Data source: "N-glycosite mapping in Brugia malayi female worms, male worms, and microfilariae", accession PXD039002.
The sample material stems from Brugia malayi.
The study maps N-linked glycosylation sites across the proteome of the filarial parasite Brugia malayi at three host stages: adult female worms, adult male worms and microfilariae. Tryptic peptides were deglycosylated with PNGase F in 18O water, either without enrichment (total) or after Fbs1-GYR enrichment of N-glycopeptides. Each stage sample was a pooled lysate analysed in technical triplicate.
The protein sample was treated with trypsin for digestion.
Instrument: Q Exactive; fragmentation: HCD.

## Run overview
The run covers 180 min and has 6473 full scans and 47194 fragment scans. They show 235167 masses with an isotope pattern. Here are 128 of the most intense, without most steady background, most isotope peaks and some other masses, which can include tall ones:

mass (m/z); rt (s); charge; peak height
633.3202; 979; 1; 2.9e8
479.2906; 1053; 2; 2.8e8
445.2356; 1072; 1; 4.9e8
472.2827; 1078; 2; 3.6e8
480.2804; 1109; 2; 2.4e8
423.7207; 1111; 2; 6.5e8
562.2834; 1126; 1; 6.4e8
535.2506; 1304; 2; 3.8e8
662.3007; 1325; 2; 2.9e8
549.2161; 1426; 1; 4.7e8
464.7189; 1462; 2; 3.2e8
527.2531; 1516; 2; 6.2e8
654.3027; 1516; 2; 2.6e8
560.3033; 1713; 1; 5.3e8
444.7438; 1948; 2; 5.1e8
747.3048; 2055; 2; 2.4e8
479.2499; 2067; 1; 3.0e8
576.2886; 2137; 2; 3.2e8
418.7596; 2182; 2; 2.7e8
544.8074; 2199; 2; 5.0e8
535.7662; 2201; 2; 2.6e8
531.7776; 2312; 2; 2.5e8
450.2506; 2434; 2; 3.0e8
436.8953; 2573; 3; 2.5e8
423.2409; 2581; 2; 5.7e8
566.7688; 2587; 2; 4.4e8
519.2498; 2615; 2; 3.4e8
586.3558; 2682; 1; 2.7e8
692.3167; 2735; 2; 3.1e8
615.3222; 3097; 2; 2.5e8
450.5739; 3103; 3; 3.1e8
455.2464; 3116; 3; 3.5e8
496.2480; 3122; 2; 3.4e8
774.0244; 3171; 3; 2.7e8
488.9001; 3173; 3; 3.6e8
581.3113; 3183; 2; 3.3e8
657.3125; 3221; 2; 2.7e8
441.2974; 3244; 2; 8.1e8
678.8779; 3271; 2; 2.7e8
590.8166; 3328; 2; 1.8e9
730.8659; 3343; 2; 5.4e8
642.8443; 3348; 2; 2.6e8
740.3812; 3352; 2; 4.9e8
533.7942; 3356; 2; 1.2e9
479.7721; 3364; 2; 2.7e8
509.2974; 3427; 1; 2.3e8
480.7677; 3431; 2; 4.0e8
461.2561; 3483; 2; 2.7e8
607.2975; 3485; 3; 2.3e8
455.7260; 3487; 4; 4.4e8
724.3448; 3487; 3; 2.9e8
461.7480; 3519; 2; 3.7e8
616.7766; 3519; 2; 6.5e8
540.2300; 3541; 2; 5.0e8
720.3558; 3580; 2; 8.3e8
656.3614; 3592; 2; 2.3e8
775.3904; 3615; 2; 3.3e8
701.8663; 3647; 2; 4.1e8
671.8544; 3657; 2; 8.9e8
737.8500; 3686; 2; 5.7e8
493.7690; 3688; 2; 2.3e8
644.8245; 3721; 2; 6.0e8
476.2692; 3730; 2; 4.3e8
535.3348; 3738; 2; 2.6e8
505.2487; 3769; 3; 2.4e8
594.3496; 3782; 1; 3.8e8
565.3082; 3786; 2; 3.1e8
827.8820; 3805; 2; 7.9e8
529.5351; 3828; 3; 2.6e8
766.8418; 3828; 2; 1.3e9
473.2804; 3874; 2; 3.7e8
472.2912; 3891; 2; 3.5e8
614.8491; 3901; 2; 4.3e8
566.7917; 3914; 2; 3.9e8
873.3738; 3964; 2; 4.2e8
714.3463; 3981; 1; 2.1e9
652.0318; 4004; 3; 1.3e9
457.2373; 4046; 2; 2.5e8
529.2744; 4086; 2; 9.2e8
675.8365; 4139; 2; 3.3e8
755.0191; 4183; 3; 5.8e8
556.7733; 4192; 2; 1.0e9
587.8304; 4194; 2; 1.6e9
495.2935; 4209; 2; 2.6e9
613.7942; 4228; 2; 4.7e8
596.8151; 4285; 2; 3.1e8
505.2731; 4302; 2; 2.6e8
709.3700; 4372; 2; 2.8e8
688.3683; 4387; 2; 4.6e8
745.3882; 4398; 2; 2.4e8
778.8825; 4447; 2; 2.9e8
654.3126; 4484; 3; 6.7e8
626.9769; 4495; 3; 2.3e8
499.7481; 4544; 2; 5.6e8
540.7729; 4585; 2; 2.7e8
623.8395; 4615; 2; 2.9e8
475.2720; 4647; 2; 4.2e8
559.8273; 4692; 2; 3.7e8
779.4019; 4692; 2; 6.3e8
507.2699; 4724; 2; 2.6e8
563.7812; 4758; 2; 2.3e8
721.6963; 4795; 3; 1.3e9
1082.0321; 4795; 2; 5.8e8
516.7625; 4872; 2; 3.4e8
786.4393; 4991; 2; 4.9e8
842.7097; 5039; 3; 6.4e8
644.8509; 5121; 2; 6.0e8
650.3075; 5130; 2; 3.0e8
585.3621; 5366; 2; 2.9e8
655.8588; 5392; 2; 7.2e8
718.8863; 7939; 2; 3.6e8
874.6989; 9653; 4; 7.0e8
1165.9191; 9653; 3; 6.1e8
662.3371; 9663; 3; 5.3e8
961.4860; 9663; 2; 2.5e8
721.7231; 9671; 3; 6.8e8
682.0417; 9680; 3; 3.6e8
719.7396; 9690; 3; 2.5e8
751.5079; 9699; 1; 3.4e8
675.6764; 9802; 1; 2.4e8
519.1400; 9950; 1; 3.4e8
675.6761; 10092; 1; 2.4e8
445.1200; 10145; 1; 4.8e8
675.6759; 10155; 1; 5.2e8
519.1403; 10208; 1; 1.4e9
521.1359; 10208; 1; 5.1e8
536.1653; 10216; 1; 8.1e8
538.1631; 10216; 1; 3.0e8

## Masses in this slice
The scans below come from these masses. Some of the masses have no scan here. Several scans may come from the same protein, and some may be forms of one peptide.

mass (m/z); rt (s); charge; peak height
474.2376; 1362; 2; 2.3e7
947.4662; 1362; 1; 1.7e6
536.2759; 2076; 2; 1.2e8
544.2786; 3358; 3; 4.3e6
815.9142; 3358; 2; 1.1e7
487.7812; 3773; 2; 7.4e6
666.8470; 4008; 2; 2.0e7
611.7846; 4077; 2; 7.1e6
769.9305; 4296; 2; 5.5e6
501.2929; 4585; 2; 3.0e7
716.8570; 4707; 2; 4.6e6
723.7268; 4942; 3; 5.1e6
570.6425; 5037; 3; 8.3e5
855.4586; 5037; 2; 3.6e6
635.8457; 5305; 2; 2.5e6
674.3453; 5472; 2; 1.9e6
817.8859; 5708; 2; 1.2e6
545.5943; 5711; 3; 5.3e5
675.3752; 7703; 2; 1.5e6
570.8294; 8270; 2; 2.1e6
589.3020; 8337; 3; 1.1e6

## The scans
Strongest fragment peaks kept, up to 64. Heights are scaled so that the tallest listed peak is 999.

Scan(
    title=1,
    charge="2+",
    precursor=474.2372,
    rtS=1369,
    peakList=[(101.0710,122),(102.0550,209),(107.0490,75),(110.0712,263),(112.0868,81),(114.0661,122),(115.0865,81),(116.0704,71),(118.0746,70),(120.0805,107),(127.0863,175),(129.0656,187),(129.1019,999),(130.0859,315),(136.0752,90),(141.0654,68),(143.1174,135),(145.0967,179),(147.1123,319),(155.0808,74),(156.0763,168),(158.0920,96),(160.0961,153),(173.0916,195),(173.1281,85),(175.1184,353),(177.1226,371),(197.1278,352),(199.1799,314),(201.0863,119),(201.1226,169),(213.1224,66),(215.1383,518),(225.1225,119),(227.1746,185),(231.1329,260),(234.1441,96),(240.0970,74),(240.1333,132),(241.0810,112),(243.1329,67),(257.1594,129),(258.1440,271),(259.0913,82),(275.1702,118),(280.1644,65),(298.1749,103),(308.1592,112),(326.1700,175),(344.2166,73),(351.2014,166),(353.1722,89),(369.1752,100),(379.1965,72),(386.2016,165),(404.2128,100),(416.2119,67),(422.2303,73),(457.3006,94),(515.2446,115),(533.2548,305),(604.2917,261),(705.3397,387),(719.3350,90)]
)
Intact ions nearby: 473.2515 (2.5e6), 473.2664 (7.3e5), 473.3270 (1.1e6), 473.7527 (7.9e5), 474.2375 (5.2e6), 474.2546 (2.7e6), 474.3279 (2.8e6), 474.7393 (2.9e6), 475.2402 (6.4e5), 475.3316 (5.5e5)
Fragment ions:
* 147.11 = y1 +K
* 275.17 = y2 +Q
* 404.21 = y3 +E
* 533.25 = y4 +E
* 604.29 = y5 +A
* 705.34 = y6 +T
* 353.17 = y6++
* 243.13 = b2 +EL
* 129.10 = y1-H2O
* 130.09 = y1-NH3
* 257.16 = y2-H2O
* 258.14 = y2-NH3
* 386.20 = y3-H2O
* 515.24 = y4-H2O
* 225.12 = b2-H2O
* 326.17 = b3-H2O
* 102.06 = a1
* 215.14 = a2
* 101.07 = immonium Q
Best match: ELTAEEQK, probability 99%
From: Bm3738 (Bm1_42885, A0A0H5S9V5)

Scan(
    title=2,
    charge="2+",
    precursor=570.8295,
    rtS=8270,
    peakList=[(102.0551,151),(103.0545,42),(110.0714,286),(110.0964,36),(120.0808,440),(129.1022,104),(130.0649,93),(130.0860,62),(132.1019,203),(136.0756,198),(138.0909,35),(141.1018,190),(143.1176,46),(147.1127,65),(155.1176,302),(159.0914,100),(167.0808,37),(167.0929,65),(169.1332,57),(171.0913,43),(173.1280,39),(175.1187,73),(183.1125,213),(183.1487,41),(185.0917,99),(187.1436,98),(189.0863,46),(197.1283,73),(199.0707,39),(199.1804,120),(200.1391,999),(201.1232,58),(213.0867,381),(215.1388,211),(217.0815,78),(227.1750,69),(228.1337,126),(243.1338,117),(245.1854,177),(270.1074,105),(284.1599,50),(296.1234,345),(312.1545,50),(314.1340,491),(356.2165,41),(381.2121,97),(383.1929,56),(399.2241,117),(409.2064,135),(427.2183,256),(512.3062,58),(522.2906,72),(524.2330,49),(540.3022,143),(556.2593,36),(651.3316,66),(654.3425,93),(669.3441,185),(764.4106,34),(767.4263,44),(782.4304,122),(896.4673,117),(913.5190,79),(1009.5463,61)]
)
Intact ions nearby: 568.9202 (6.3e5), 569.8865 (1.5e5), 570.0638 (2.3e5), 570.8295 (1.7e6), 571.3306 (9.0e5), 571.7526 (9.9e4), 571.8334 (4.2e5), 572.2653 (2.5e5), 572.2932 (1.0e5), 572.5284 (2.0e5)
Fragment ions:
* 132.10 = y1 +I
* 245.19 = y2 +L
* 913.52 = y8
* 228.13 = b2 +NI
* 654.34 = b6
* 767.43 = b7 +I
* 896.47 = b8 +E
* 1009.55 = b9 +L
* 227.18 = y2-H2O
* 356.22 = y3-H2O
* 524.23 = b5-NH3
* 200.14 = a2
* 296.12 = internal PDT-H2O
* 314.13 = internal PDT
* 427.22 = internal IPDT
* 540.30 = internal PDTLI
* 669.34 = internal PDTLIE
* 102.06 = immonium E
Best match: NIPDTLIELI, probability 99%
From: BMA-TTLL-12 (Bma-ttll-12, A0A0K0J8I0)

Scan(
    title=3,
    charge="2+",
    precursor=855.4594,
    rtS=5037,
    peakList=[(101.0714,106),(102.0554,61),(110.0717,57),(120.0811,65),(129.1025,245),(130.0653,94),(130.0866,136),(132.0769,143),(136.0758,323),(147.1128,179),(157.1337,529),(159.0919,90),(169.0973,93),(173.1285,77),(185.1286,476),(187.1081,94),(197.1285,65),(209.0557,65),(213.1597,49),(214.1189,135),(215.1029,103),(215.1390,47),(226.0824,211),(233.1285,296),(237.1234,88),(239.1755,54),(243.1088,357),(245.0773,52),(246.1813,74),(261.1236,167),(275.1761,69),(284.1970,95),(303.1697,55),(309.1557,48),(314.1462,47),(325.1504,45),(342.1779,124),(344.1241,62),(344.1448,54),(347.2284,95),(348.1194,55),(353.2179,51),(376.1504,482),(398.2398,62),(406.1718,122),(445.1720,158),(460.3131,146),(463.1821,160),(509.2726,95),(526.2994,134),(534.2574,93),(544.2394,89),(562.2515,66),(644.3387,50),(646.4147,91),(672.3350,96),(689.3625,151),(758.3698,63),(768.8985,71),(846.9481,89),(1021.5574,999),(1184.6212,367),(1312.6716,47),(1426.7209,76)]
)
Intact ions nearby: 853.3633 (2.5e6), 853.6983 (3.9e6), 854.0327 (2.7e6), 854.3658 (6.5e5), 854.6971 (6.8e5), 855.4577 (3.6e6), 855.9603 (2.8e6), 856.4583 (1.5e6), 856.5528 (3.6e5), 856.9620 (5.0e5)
Fragment ions:
* 147.11 = y1 +K
* 246.18 = y2 +V
* 347.23 = y3 +T
* 460.31 = y4 +L
* 646.41 = y6 +SV
* 1021.56 = y9 +PYD
* 1184.62 = y10 +Y
* 1312.67 = y11 +Q
* 1426.72 = y12 +N
* 185.13 = b2 +AL
* 284.20 = b3 +V
* 398.24 = b4 +N
* 526.30 = b5 +Q
* 689.36 = b6 +Y
* 129.10 = y1-H2O
* 130.09 = y1-NH3
* 509.27 = b5-NH3
* 672.34 = b6-NH3
* 157.13 = a2
* 846.95 = prec-NH3++
* 169.10 = internal SV-H2O
* 187.11 = internal SV
* 197.13 = internal LT-H2O
* 213.16 = internal LV
* 214.12 = internal VN
* 215.14 = internal LT
* 233.13 = internal YP-CO
* 243.11 = internal NQ
* 261.12 = internal YP
* 342.18 = internal VNQ
* 376.15 = internal PYD
* 406.17 = internal NQY
* 463.18 = internal PYDS
* 562.25 = internal PYDSV
* 101.07 = immonium Q
* 136.08 = immonium Y
Best match: ALVNQYPYDSVLTVK, probability 99%
From: BMA-TTLL-12 (Bma-ttll-12, A0A0K0J8I0)

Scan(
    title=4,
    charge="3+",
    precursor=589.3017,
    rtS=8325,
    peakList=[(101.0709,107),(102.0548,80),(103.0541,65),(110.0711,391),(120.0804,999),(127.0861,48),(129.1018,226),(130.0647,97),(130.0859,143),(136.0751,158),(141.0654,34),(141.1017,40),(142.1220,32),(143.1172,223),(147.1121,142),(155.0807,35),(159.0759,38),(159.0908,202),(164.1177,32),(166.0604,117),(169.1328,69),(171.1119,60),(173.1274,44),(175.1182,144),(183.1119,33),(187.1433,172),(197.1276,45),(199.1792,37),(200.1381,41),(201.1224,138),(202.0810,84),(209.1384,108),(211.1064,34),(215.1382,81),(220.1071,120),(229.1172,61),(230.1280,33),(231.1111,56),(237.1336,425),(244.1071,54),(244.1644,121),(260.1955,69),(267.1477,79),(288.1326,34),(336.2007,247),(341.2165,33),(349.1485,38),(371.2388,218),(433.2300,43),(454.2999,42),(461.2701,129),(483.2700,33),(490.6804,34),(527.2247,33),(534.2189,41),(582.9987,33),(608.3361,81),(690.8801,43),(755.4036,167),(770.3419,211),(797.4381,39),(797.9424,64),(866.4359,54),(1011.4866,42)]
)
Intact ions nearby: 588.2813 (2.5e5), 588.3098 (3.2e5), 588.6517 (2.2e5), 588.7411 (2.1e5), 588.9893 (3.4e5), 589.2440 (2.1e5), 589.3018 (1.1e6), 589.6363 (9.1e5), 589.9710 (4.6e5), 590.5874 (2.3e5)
Fragment ions:
* 147.11 = y1 +K
* 260.20 = y2 +L
* 461.27 = y4 +SN
* 608.34 = y5 +F
* 755.40 = y6 +F
* 237.13 = b2 +VH
* 336.20 = b3 +V
* 483.27 = b4 +F
* 770.34 = b7 +GDD
* 1011.49 = b9 +LQ
* 129.10 = y1-H2O
* 130.09 = y1-NH3
* 866.44 = y7-NH3
* 433.23 = y7-H2O++
* 209.14 = a2
* 201.12 = internal DL-CO
* 202.08 = internal SN
* 229.12 = internal DL
* 349.15 = internal FSN
* 101.07 = immonium Q
* 110.07 = immonium H
* 120.08 = immonium F
Best match: VHVFGDDLQFFSNLK, probability 99%
From: BMA-TTLL-12 (Bma-ttll-12, A0A0K0J8I0)

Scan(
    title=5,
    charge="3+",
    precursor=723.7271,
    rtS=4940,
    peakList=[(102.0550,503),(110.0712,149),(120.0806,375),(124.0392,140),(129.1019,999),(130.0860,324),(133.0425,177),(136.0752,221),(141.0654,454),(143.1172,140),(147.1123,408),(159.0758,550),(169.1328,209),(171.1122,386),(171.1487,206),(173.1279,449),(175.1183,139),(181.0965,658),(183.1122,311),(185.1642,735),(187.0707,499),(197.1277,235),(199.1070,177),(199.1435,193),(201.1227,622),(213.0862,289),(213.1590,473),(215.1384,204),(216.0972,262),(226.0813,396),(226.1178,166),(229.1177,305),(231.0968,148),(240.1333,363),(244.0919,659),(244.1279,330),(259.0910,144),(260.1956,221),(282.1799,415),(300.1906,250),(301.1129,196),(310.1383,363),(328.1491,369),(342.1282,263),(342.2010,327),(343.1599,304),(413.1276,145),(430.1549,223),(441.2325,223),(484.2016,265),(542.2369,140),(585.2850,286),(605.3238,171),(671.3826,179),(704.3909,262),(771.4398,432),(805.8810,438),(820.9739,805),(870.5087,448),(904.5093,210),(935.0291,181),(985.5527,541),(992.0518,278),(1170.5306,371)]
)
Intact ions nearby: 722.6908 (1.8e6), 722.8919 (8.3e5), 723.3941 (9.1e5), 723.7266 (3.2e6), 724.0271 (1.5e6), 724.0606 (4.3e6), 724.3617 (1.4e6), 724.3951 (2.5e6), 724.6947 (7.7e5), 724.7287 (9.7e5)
Fragment ions:
* 147.11 = y1 +K
* 260.20 = y2 +L
* 985.55 = y9
* 671.38 = y12++ +VEK
* 771.44 = y14++ +TV
* 820.97 = y15++ +V
* 870.51 = y16++ +V
* 935.03 = y17++ +E
* 992.05 = y18++ +N
* 187.07 = b2 +GE
* 301.11 = b3 +N
* 430.15 = b4 +E
* 129.10 = y1-H2O
* 130.09 = y1-NH3
* 413.13 = b4-NH3
* 159.08 = a2
* 282.18 = internal VVT-H2O
* 300.19 = internal VVT
* 342.13 = internal PDE
* 343.16 = internal NEV
* 102.06 = immonium E
Best match: GENEVVTVVEKPDESALLLK, probability 90%
From: DZF family protein (Bm7203, A0A4E9FG77)

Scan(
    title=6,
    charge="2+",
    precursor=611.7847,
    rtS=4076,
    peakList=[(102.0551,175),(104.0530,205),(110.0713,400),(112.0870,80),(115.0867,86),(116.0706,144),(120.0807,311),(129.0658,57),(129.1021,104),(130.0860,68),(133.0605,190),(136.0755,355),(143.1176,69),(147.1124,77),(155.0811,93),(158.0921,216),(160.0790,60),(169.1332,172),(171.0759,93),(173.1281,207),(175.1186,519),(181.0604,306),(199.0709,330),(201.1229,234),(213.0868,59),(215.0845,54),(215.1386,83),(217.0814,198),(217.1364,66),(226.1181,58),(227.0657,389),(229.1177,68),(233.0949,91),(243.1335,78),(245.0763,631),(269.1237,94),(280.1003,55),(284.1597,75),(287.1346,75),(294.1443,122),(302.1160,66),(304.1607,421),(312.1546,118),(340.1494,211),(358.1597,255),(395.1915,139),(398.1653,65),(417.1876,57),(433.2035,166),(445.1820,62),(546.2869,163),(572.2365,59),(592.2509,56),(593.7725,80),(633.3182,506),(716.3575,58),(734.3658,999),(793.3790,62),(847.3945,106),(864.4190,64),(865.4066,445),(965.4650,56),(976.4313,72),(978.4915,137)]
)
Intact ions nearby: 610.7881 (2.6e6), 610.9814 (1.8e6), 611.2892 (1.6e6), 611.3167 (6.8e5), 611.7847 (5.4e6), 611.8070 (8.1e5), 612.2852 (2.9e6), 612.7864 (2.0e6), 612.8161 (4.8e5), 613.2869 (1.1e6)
Fragment ions:
* 175.12 = y1 +R
* 304.16 = y2 +E
* 433.20 = y3 +E
* 546.29 = y4 +L
* 633.32 = y5 +S
* 734.37 = y6 +T
* 865.41 = y7 +M
* 978.49 = y8 +L
* 245.08 = b2 +ED
* 358.16 = b3 +L
* 158.09 = y1-NH3
* 287.13 = y2-NH3
* 716.36 = y6-H2O
* 847.39 = y7-H2O
* 227.07 = b2-H2O
* 340.15 = b3-H2O
* 572.24 = b5-H2O
* 102.06 = a1
* 217.08 = a2
* 173.13 = internal SL-CO
* 201.12 = internal SL
* 215.08 = internal MT-H2O
* 215.14 = internal LE-CO
* 229.12 = internal DL
* 233.09 = internal MT
* 243.13 = internal LE
* 104.05 = immonium M
* 112.09 = immonium R-NH3
Best match: EDLMTSLEER, probability 99%
From: Bm3738 (Bm1_42885, A0A0H5S9V5)

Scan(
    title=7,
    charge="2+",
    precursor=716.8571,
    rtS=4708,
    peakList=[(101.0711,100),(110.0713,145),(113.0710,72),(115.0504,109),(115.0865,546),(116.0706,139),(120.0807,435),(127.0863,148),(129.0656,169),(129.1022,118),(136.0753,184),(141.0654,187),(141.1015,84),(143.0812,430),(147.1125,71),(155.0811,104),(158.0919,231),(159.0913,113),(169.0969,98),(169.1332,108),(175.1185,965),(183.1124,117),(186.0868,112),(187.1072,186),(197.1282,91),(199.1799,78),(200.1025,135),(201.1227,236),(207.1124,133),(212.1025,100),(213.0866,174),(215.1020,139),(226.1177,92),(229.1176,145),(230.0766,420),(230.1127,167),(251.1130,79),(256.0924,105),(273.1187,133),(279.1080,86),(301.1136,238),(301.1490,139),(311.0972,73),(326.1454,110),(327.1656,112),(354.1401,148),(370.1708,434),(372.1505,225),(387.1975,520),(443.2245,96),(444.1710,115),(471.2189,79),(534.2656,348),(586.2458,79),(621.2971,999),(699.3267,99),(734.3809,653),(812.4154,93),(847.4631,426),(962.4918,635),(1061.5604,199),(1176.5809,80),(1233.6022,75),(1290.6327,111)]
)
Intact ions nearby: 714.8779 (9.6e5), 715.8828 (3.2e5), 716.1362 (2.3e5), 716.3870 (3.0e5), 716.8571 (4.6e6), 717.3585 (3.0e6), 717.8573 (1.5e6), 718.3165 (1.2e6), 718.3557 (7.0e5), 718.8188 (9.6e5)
Fragment ions:
* 175.12 = y1 +R
* 387.20 = y3 +PD
* 534.27 = y4 +F
* 621.30 = y5 +S
* 734.38 = y6 +I
* 847.46 = y7 +L
* 962.49 = y8 +D
* 1061.56 = y9 +V
* 1176.58 = y10 +D
* 1233.60 = y11 +G
* 1290.63 = y12 +G
* 143.08 = b2 +AA
* 200.10 = b3 +G
* 372.15 = b5 +GD
* 471.22 = b6 +V
* 586.25 = b7 +D
* 699.33 = b8 +L
* 812.42 = b9 +I
* 158.09 = y1-NH3
* 273.12 = y2-NH3
* 370.17 = y3-NH3
* 354.14 = b5-H2O
* 115.09 = a2
* 443.22 = a6
* 101.07 = internal AG-CO
* 115.05 = internal GG
* 129.07 = internal AG
* 183.11 = internal IS-H2O
* 186.09 = internal AGG
* 187.11 = internal DV-CO
* 201.12 = internal IS
* 213.09 = internal PD
* 215.10 = internal DV
* 229.12 = internal DL
* 230.08 = internal GGD
* 301.11 = internal AGGD
* 120.08 = immonium F
Best match: AAGGDVDLISFPDR, probability 99%
From: Thymidylate kinase (Bm5401, A0A1P6BP23)

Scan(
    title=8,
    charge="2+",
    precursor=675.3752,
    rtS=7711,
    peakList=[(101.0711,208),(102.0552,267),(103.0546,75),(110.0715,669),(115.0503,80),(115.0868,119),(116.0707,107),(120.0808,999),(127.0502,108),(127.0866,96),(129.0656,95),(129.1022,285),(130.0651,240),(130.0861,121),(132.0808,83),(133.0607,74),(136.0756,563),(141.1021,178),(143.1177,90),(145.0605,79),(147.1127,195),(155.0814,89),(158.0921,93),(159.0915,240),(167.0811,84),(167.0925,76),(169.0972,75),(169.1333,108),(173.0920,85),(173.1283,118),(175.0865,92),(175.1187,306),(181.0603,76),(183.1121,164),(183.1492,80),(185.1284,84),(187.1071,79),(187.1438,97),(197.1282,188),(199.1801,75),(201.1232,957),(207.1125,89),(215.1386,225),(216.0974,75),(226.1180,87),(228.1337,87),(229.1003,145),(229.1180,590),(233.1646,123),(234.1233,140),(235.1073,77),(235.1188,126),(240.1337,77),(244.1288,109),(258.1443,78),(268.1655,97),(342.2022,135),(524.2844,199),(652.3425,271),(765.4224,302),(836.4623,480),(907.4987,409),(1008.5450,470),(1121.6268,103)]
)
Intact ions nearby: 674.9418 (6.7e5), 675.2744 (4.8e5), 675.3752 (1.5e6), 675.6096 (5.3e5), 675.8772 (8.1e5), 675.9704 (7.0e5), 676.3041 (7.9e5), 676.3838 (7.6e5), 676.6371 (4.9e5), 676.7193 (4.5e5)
Fragment ions:
* 175.12 = y1 +R
* 524.28 = y4 +SVY
* 652.34 = y5 +Q
* 765.42 = y6 +I
* 836.46 = y7 +A
* 907.50 = y8 +A
* 1008.55 = y9 +T
* 1121.63 = y10 +L
* 229.12 = b2 +DL
* 342.20 = b3 +L
* 158.09 = y1-NH3
* 201.12 = a2
* 226.12 = internal TAA-H2O
* 244.13 = internal TAA
* 101.07 = immonium Q
* 136.08 = immonium Y
Best match: DLLTAAIQSVYR, probability 99%
From: BMA-TTLL-12 (Bma-ttll-12, A0A0K0J8I0)

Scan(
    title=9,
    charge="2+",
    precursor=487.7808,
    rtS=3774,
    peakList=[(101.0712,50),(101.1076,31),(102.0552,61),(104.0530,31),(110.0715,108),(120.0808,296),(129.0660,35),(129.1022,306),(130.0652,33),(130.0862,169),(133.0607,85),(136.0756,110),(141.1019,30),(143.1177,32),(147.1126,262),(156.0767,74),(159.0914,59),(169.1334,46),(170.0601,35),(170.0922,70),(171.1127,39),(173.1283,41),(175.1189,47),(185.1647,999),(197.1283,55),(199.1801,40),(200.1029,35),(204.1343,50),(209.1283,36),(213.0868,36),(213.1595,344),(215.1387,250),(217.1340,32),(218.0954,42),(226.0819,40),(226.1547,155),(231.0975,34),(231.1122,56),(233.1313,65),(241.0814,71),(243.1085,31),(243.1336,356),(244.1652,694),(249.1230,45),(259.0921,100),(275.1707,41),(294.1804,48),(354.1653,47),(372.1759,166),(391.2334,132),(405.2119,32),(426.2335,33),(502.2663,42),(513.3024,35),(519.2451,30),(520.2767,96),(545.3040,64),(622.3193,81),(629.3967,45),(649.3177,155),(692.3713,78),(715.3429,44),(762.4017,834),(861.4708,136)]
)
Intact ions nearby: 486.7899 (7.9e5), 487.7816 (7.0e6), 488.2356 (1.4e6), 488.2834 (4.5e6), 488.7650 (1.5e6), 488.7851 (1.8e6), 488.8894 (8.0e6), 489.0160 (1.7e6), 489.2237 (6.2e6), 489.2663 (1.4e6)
Fragment ions:
* 147.11 = y1 +K
* 244.17 = y2 +P
* 391.23 = y3 +F
* 520.28 = y4 +E
* 649.32 = y5 +E
* 762.40 = y6 +L
* 861.47 = y7 +V
* 213.16 = b2 +IV
* 129.10 = y1-H2O
* 130.09 = y1-NH3
* 226.15 = y2-H2O
* 502.27 = y4-H2O
* 185.16 = a2
* 215.14 = internal LE-CO
* 231.10 = internal EE-CO
* 241.08 = internal EE-H2O
* 243.13 = internal LE
* 259.09 = internal EE
* 354.17 = internal LEE-H2O
* 372.18 = internal LEE
* 519.25 = internal LEEF
* 101.11 = immonium K
* 102.06 = immonium E
* 120.08 = immonium F
Best match: IVLEEFPK, probability 99%
From: Proteasome activator pa28 beta subunit family protein (Bm6981, A0A7I4KM69)

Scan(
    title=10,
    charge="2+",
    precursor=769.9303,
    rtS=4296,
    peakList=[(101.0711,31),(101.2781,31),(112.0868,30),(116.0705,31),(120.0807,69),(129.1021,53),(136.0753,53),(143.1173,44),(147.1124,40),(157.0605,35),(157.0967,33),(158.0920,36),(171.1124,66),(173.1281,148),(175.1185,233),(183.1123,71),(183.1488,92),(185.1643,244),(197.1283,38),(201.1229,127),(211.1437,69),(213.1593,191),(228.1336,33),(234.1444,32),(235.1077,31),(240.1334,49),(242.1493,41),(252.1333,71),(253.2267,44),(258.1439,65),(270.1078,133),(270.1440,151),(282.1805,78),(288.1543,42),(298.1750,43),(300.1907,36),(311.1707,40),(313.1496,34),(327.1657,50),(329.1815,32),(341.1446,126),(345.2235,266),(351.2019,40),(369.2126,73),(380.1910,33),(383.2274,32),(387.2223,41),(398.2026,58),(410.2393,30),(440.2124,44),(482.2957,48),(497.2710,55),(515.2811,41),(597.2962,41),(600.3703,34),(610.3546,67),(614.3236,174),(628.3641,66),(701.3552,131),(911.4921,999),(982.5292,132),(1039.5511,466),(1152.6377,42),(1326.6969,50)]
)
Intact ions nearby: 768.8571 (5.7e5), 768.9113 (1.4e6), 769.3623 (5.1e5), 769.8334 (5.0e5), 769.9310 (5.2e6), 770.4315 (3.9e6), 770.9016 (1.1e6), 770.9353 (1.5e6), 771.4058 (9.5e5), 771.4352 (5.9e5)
Fragment ions:
* 175.12 = y1 +R
* 345.22 = y3 +AV
* 614.32 = y6 +PGD
* 701.36 = y7 +S
* 911.49 = y9 +PL
* 982.53 = y10 +A
* 1039.55 = y11 +G
* 1152.64 = y12 +L
* 1326.70 = y14 +SS
* 213.16 = b2 +VL
* 300.19 = b3 +S
* 387.22 = b4 +S
* 628.36 = b7 +LGA
* 158.09 = y1-NH3
* 597.30 = y6-NH3
* 282.18 = b3-H2O
* 369.21 = b4-H2O
* 482.30 = b5-H2O
* 610.35 = b7-H2O
* 185.16 = a2
* 600.37 = a7
* 143.12 = internal LG-CO
* 171.11 = internal LG
* 173.13 = internal LS-CO
* 183.11 = internal LS-H2O
* 183.15 = internal PL-CO
* 201.12 = internal LS
* 211.14 = internal PL
* 240.13 = internal SLG-H2O
* 242.15 = internal LGA
* 258.14 = internal SLG
* 270.11 = internal PGD
* 270.14 = internal LSS-H2O
* 288.15 = internal LSS
* 298.18 = internal PLS
* 329.18 = internal SLGA
* 341.14 = internal PGDA
* 440.21 = internal PGDAV
* 112.09 = immonium R-NH3
Best match: VLSSLGAPLSPGDAVR, probability 99%
From: DZF family protein (Bm7203, A0A4E9FG77)

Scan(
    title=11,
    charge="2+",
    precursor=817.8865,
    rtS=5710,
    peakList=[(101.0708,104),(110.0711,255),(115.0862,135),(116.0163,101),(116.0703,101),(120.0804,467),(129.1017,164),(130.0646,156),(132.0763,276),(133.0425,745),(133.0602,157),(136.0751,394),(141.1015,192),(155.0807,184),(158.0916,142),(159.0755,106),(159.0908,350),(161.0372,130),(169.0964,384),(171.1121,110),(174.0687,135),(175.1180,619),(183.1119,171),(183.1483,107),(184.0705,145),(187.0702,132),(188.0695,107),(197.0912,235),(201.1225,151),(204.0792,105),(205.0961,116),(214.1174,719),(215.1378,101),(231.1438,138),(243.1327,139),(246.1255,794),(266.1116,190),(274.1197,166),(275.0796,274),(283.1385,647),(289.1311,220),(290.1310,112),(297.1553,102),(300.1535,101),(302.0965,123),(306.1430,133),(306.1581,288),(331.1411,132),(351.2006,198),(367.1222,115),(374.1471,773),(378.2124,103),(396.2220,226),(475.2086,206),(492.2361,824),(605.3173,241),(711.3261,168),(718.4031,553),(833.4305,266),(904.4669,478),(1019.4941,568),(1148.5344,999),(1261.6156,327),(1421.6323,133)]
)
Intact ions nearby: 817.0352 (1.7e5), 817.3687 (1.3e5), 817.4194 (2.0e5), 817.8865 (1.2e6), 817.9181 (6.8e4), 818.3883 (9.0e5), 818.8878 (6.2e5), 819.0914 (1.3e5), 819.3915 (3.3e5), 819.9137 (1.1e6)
Fragment ions:
* 175.12 = y1 +R
* 306.16 = y2 +M
* 492.24 = y3 +W
* 605.32 = y4 +I
* 718.40 = y5 +L
* 833.43 = y6 +D
* 904.47 = y7 +A
* 1019.49 = y8 +D
* 1148.53 = y9 +E
* 1261.62 = y10 +I
* 711.33 = y11++ +C(cam)
* 214.12 = b2 +VN
* 374.15 = b3 +C(cam)
* 158.09 = y1-NH3
* 289.13 = y2-NH3
* 475.21 = y3-NH3
* 197.09 = b2-NH3
* 159.08 = internal DA-CO
* 187.07 = internal DA
* 215.14 = internal IE-CO
* 243.13 = internal IE
* 246.13 = internal C(cam)I-CO
* 274.12 = internal C(cam)I
* 275.08 = internal NC(cam)
* 300.15 = internal ADL
* 302.10 = internal DAD
* 133.04 = immonium C(cam)
* 159.09 = immonium W
Best match: VNC(cam)IEDADLIWMR, probability 99%
From: BMA-TTLL-12 (Bma-ttll-12, A0A0K0J8I0)

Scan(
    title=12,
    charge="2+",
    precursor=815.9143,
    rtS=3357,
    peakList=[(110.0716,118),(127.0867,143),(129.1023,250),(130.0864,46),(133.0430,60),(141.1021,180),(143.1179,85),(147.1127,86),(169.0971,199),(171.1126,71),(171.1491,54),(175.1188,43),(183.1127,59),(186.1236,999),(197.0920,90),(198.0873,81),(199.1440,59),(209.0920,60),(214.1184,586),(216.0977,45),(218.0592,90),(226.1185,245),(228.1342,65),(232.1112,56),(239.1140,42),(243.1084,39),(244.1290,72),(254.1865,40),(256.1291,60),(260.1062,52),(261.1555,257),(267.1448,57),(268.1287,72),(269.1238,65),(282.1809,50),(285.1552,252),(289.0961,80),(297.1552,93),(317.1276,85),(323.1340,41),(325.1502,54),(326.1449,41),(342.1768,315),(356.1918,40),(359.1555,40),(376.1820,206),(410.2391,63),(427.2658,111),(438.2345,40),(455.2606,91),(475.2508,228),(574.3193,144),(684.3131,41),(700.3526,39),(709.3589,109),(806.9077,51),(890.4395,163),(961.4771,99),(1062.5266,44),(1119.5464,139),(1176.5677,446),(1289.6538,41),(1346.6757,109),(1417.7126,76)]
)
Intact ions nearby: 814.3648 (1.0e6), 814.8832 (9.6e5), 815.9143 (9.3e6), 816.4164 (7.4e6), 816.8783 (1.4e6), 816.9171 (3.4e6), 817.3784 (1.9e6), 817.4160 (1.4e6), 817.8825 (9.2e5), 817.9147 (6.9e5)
Fragment ions:
* 147.11 = y1 +K
* 261.16 = y2 +N
* 376.18 = y3 +D
* 475.25 = y4 +V
* 574.32 = y5 +V
* 890.44 = y8 +GC(cam)V
* 961.48 = y9 +A
* 1062.53 = y10 +T
* 1119.55 = y11 +G
* 1176.57 = y12 +G
* 1289.65 = y13 +I
* 1346.68 = y14 +G
* 1417.71 = y15 +A
* 709.36 = y15++
* 214.12 = b2 +NV
* 285.16 = b3 +A
* 342.18 = b4 +G
* 455.26 = b5 +I
* 129.10 = y1-H2O
* 130.09 = y1-NH3
* 244.13 = y2-NH3
* 359.16 = y3-NH3
* 700.35 = y15-H2O++
* 197.09 = b2-NH3
* 267.14 = b3-H2O
* 268.13 = b3-NH3
* 325.15 = b4-NH3
* 438.23 = b5-NH3
* 186.12 = a2
* 427.27 = a5
* 806.91 = prec-H2O++
* 143.12 = internal VA-CO
* 171.11 = internal VA
* 171.15 = internal VV-CO
* 198.09 = internal GGT-H2O
* 199.14 = internal VV
* 216.10 = internal GGT
* 218.06 = internal GC(cam)
* 228.13 = internal VAG
* 232.11 = internal C(cam)V-CO
* 260.11 = internal C(cam)V
* 289.10 = internal AGC(cam)
* 317.13 = internal GC(cam)V
* 133.04 = immonium C(cam)
Best match: NVAGIGGTAGC(cam)VVVDNK, probability 99%
From: Bm3738 (Bm1_42885, A0A0H5S9V5)

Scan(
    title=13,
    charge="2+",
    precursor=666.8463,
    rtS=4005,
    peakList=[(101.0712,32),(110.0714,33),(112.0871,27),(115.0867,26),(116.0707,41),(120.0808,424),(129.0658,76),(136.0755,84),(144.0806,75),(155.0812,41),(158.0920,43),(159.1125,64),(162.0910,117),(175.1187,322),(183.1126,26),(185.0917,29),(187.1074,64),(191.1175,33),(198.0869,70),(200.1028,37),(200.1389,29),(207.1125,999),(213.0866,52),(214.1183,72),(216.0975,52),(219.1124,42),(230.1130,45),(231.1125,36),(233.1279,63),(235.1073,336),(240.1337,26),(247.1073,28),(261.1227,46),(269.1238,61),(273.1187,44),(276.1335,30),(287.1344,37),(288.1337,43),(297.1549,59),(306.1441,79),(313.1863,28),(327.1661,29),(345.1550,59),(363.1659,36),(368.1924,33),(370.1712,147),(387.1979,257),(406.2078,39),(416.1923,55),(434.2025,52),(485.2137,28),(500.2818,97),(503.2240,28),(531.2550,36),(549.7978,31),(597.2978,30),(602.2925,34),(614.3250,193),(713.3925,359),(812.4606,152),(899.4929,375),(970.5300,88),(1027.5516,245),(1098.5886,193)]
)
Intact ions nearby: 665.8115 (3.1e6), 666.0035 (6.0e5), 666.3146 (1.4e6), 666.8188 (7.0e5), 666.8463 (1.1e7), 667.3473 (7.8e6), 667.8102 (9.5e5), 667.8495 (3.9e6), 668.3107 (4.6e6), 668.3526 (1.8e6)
Fragment ions:
* 175.12 = y1 +R
* 387.20 = y3 +PD
* 500.28 = y4 +L
* 614.33 = y5 +N
* 713.39 = y6 +V
* 812.46 = y7 +V
* 899.49 = y8 +S
* 970.53 = y9 +A
* 1027.55 = y10 +G
* 1098.59 = y11 +A
* 549.80 = y11++
* 235.11 = b2 +SF
* 306.14 = b3 +A
* 363.17 = b4 +G
* 434.20 = b5 +A
* 158.09 = y1-NH3
* 273.12 = y2-NH3
* 370.17 = y3-NH3
* 597.30 = y5-NH3
* 288.13 = b3-H2O
* 345.16 = b4-H2O
* 416.19 = b5-H2O
* 503.22 = b6-H2O
* 602.29 = b7-H2O
* 207.11 = a2
* 406.21 = a5
* 101.07 = internal AG-CO
* 129.07 = internal AG
* 159.11 = internal SV-CO
* 185.09 = internal PD-CO
* 187.11 = internal SV
* 191.12 = internal FA-CO
* 198.09 = internal GAS-H2O
* 200.10 = internal AGA
* 213.09 = internal PD
* 214.12 = internal VN
* 216.10 = internal GAS
* 219.11 = internal FA
* 276.13 = internal FAG
* 287.13 = internal AGAS
* 313.19 = internal VVN
* 112.09 = immonium R-NH3
* 120.08 = immonium F
Best match: SFAGASVVNLPDR, probability 99%
From: Cuticlin 1, putative (Bma-cutl-16, A0A4E9F8V0)

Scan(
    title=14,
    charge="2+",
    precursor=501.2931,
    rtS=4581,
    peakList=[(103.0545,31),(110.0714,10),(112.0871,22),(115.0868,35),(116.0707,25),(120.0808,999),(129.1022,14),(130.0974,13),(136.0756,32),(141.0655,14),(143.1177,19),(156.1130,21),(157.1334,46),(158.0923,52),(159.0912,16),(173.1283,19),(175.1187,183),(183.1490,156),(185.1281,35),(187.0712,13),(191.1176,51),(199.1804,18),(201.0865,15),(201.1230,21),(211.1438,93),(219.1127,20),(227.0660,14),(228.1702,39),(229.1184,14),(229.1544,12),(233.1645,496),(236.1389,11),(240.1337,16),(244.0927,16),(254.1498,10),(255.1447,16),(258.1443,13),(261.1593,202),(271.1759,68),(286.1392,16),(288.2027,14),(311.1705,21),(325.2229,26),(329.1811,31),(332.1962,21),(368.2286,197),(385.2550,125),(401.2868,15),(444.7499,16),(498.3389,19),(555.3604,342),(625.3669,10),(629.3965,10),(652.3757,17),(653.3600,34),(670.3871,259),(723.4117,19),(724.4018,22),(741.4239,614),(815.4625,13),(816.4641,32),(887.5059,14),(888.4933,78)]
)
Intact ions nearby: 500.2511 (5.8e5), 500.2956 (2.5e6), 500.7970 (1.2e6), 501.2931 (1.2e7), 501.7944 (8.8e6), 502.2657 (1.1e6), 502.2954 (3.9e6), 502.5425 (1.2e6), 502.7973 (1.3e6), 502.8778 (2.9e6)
Fragment ions:
* 175.12 = y1 +R
* 288.20 = y2 +L
* 385.26 = y3 +P
* 498.34 = y4 +L
* 555.36 = y5 +G
* 670.39 = y6 +N(deam)
* 741.42 = y7 +A
* 888.49 = y8 +F
* 444.75 = y8++
* 261.16 = b2 +LF
* 332.20 = b3 +A
* 158.09 = y1-NH3
* 271.18 = y2-NH3
* 368.23 = y3-NH3
* 653.36 = y6-NH3
* 724.40 = y7-NH3
* 233.16 = a2
* 183.15 = internal LP-CO
* 187.07 = internal AN(deam)
* 191.12 = internal FA-CO
* 211.14 = internal LP
* 219.11 = internal FA
* 244.09 = internal AN(deam)G
* 286.14 = internal N(deam)GL
* 112.09 = immonium R-NH3
* 120.08 = immonium F
Best match: LFAN(deam)GLPLR, probability 99%
From: Bm3738 (Bm1_42885, A0A0H5S9V5)

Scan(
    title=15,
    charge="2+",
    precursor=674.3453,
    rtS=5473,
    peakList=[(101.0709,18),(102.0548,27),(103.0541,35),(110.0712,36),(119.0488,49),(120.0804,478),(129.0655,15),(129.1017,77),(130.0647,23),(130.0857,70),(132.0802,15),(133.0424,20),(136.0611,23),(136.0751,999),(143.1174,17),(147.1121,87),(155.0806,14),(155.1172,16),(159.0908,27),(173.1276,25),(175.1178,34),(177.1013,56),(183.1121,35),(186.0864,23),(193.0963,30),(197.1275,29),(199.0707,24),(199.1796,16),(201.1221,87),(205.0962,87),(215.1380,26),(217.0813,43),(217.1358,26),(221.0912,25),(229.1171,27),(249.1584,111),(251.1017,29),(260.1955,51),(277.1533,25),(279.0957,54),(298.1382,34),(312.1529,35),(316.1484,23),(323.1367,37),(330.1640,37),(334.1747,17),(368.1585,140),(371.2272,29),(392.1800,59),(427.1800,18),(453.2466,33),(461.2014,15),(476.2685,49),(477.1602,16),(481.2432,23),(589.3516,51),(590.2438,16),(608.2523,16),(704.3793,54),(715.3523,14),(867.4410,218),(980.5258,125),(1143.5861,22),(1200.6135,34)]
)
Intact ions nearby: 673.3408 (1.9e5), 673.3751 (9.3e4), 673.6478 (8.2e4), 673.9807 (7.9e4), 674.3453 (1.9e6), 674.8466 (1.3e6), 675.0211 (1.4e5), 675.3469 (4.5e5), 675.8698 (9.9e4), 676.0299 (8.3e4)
Fragment ions:
* 147.11 = y1 +K
* 260.20 = y2 +I
* 476.27 = y4 +SE
* 589.35 = y5 +L
* 704.38 = y6 +D
* 867.44 = y7 +Y
* 980.53 = y8 +I
* 1143.59 = y9 +Y
* 1200.61 = y10 +G
* 205.10 = b2 +FG
* 368.16 = b3 +Y
* 481.24 = b4 +I
* 129.10 = y1-H2O
* 130.09 = y1-NH3
* 371.23 = y3-H2O
* 177.10 = a2
* 453.25 = a4
* 173.13 = internal LS-CO
* 183.11 = internal LS-H2O
* 193.10 = internal GY-CO
* 199.07 = internal SE-H2O
* 201.12 = internal LS
* 217.08 = internal SE
* 221.09 = internal GY
* 229.12 = internal DL
* 249.16 = internal YI-CO
* 251.10 = internal YD-CO
* 277.15 = internal YI
* 279.10 = internal YD
* 298.14 = internal DLS-H2O
* 312.15 = internal LSE-H2O
* 316.15 = internal DLS
* 330.16 = internal LSE
* 334.17 = internal GYI
* 392.18 = internal IYD
* 102.05 = immonium E
* 120.08 = immonium F
* 136.08 = immonium Y
Best match: FGYIYDLSEIK, probability 99%
From: Bm7167, isoform e (Bm7167, A0A1I9G1L6)

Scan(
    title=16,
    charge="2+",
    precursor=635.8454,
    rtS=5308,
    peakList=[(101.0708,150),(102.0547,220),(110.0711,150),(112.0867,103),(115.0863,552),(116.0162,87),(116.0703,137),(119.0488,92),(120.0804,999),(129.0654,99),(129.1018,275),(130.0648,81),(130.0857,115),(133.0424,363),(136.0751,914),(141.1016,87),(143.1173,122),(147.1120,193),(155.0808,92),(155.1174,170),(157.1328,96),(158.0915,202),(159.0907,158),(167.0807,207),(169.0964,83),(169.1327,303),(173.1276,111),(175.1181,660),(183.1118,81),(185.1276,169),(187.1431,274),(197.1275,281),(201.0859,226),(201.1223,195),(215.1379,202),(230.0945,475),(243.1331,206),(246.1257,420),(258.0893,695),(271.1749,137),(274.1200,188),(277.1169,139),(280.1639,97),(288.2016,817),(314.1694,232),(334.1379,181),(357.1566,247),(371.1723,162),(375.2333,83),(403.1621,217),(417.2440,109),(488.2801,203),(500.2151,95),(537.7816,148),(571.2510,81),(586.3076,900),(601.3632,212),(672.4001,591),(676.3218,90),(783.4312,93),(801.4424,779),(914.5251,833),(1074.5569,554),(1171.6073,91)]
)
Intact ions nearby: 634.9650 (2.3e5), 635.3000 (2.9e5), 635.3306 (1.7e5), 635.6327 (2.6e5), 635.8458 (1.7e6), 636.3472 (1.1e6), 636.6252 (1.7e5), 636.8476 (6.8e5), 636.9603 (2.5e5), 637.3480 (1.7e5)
Fragment ions:
* 175.12 = y1 +R
* 288.20 = y2 +L
* 417.24 = y3 +E
* 488.28 = y4 +A
* 601.36 = y5 +L
* 672.40 = y6 +A
* 801.44 = y7 +E
* 914.53 = y8 +L
* 1074.56 = y9 +C(cam)
* 537.78 = y9++
* 1171.61 = y10 +P
* 586.31 = y10++
* 197.13 = b2 +VP
* 357.16 = b3 +C(cam)
* 158.09 = y1-NH3
* 271.17 = y2-NH3
* 783.43 = y7-H2O
* 169.13 = a2
* 157.13 = internal AL-CO
* 185.13 = internal AL
* 201.09 = internal EA
* 215.14 = internal LE-CO
* 230.09 = internal PC(cam)-CO
* 243.13 = internal LE
* 246.13 = internal C(cam)L-CO
* 258.09 = internal PC(cam)
* 274.12 = internal C(cam)L
* 314.17 = internal LEA
* 371.17 = internal PC(cam)L
* 403.16 = internal C(cam)LE
* 500.22 = internal PC(cam)LE
* 571.25 = internal PC(cam)LEA
* 102.05 = immonium E
* 112.09 = immonium R-NH3
* 133.04 = immonium C(cam)
Best match: VPC(cam)LEALAELR, probability 99%
From: DZF family protein (Bm7203, A0A4E9FG77)

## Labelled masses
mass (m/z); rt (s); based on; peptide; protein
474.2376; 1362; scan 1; ELTAEEQK; Bm3738 (A0A0H5S9V5)
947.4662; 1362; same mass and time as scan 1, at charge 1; ELTAEEQK; Bm3738 (A0A0H5S9V5)
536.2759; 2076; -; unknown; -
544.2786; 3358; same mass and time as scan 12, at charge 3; NVAGIGGTAGC(cam)VVVDNK; Bm3738 (A0A0H5S9V5)
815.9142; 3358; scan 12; NVAGIGGTAGC(cam)VVVDNK; Bm3738 (A0A0H5S9V5)
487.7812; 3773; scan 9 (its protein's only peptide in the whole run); IVLEEFPK; Proteasome activator pa28 beta subunit family protein (A0A7I4KM69) (rests on one peptide)
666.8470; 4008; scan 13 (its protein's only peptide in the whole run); SFAGASVVNLPDR; Bma-cutl-16 (rests on one peptide)
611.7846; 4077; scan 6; EDLMTSLEER; Bm3738 (A0A0H5S9V5)
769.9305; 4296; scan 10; VLSSLGAPLSPGDAVR; DZF family protein (A0A4E9FG77)
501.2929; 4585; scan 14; LFAN(deam)GLPLR; Bm3738 (A0A0H5S9V5)
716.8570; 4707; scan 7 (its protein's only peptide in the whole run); AAGGDVDLISFPDR; Thymidylate kinase (A0A1P6BP23) (rests on one peptide)
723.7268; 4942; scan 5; GENEVVTVVEKPDESALLLK; DZF family protein (A0A4E9FG77)
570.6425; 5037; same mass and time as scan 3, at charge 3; ALVNQYPYDSVLTVK; Bma-ttll-12
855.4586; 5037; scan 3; ALVNQYPYDSVLTVK; Bma-ttll-12
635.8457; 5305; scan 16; VPC(cam)LEALAELR; DZF family protein (A0A4E9FG77)
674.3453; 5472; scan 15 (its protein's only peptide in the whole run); FGYIYDLSEIK; Bm7167, isoform e (A0A1I9G1L6) (rests on one peptide)
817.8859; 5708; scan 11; VNC(cam)IEDADLIWMR; Bma-ttll-12
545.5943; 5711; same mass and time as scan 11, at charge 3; VNC(cam)IEDADLIWMR; Bma-ttll-12
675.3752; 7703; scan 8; DLLTAAIQSVYR; Bma-ttll-12
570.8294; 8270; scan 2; NIPDTLIELI; Bma-ttll-12
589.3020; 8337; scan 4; VHVFGDDLQFFSNLK; Bma-ttll-12

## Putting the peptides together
- Scans 1, 6, 12 and 14: 4 peptides of Bm3738 (Bm1_42885, A0A0H5S9V5). These scans cover residues 31-64 and 78-87 of its 233 residues.
- Scans 2, 3, 4, 8 and 11: 5 peptides of BMA-TTLL-12 (Bma-ttll-12, A0A0K0J8I0). These scans cover residues 370-384, 391-403, 419-445 and 709-718 of its 718 residues.
- Scans 5, 10 and 16: 3 peptides of DZF family protein (Bm7203, A0A4E9FG77). These scans cover residues 732-751, 798-808 and 855-870 of its 994 residues.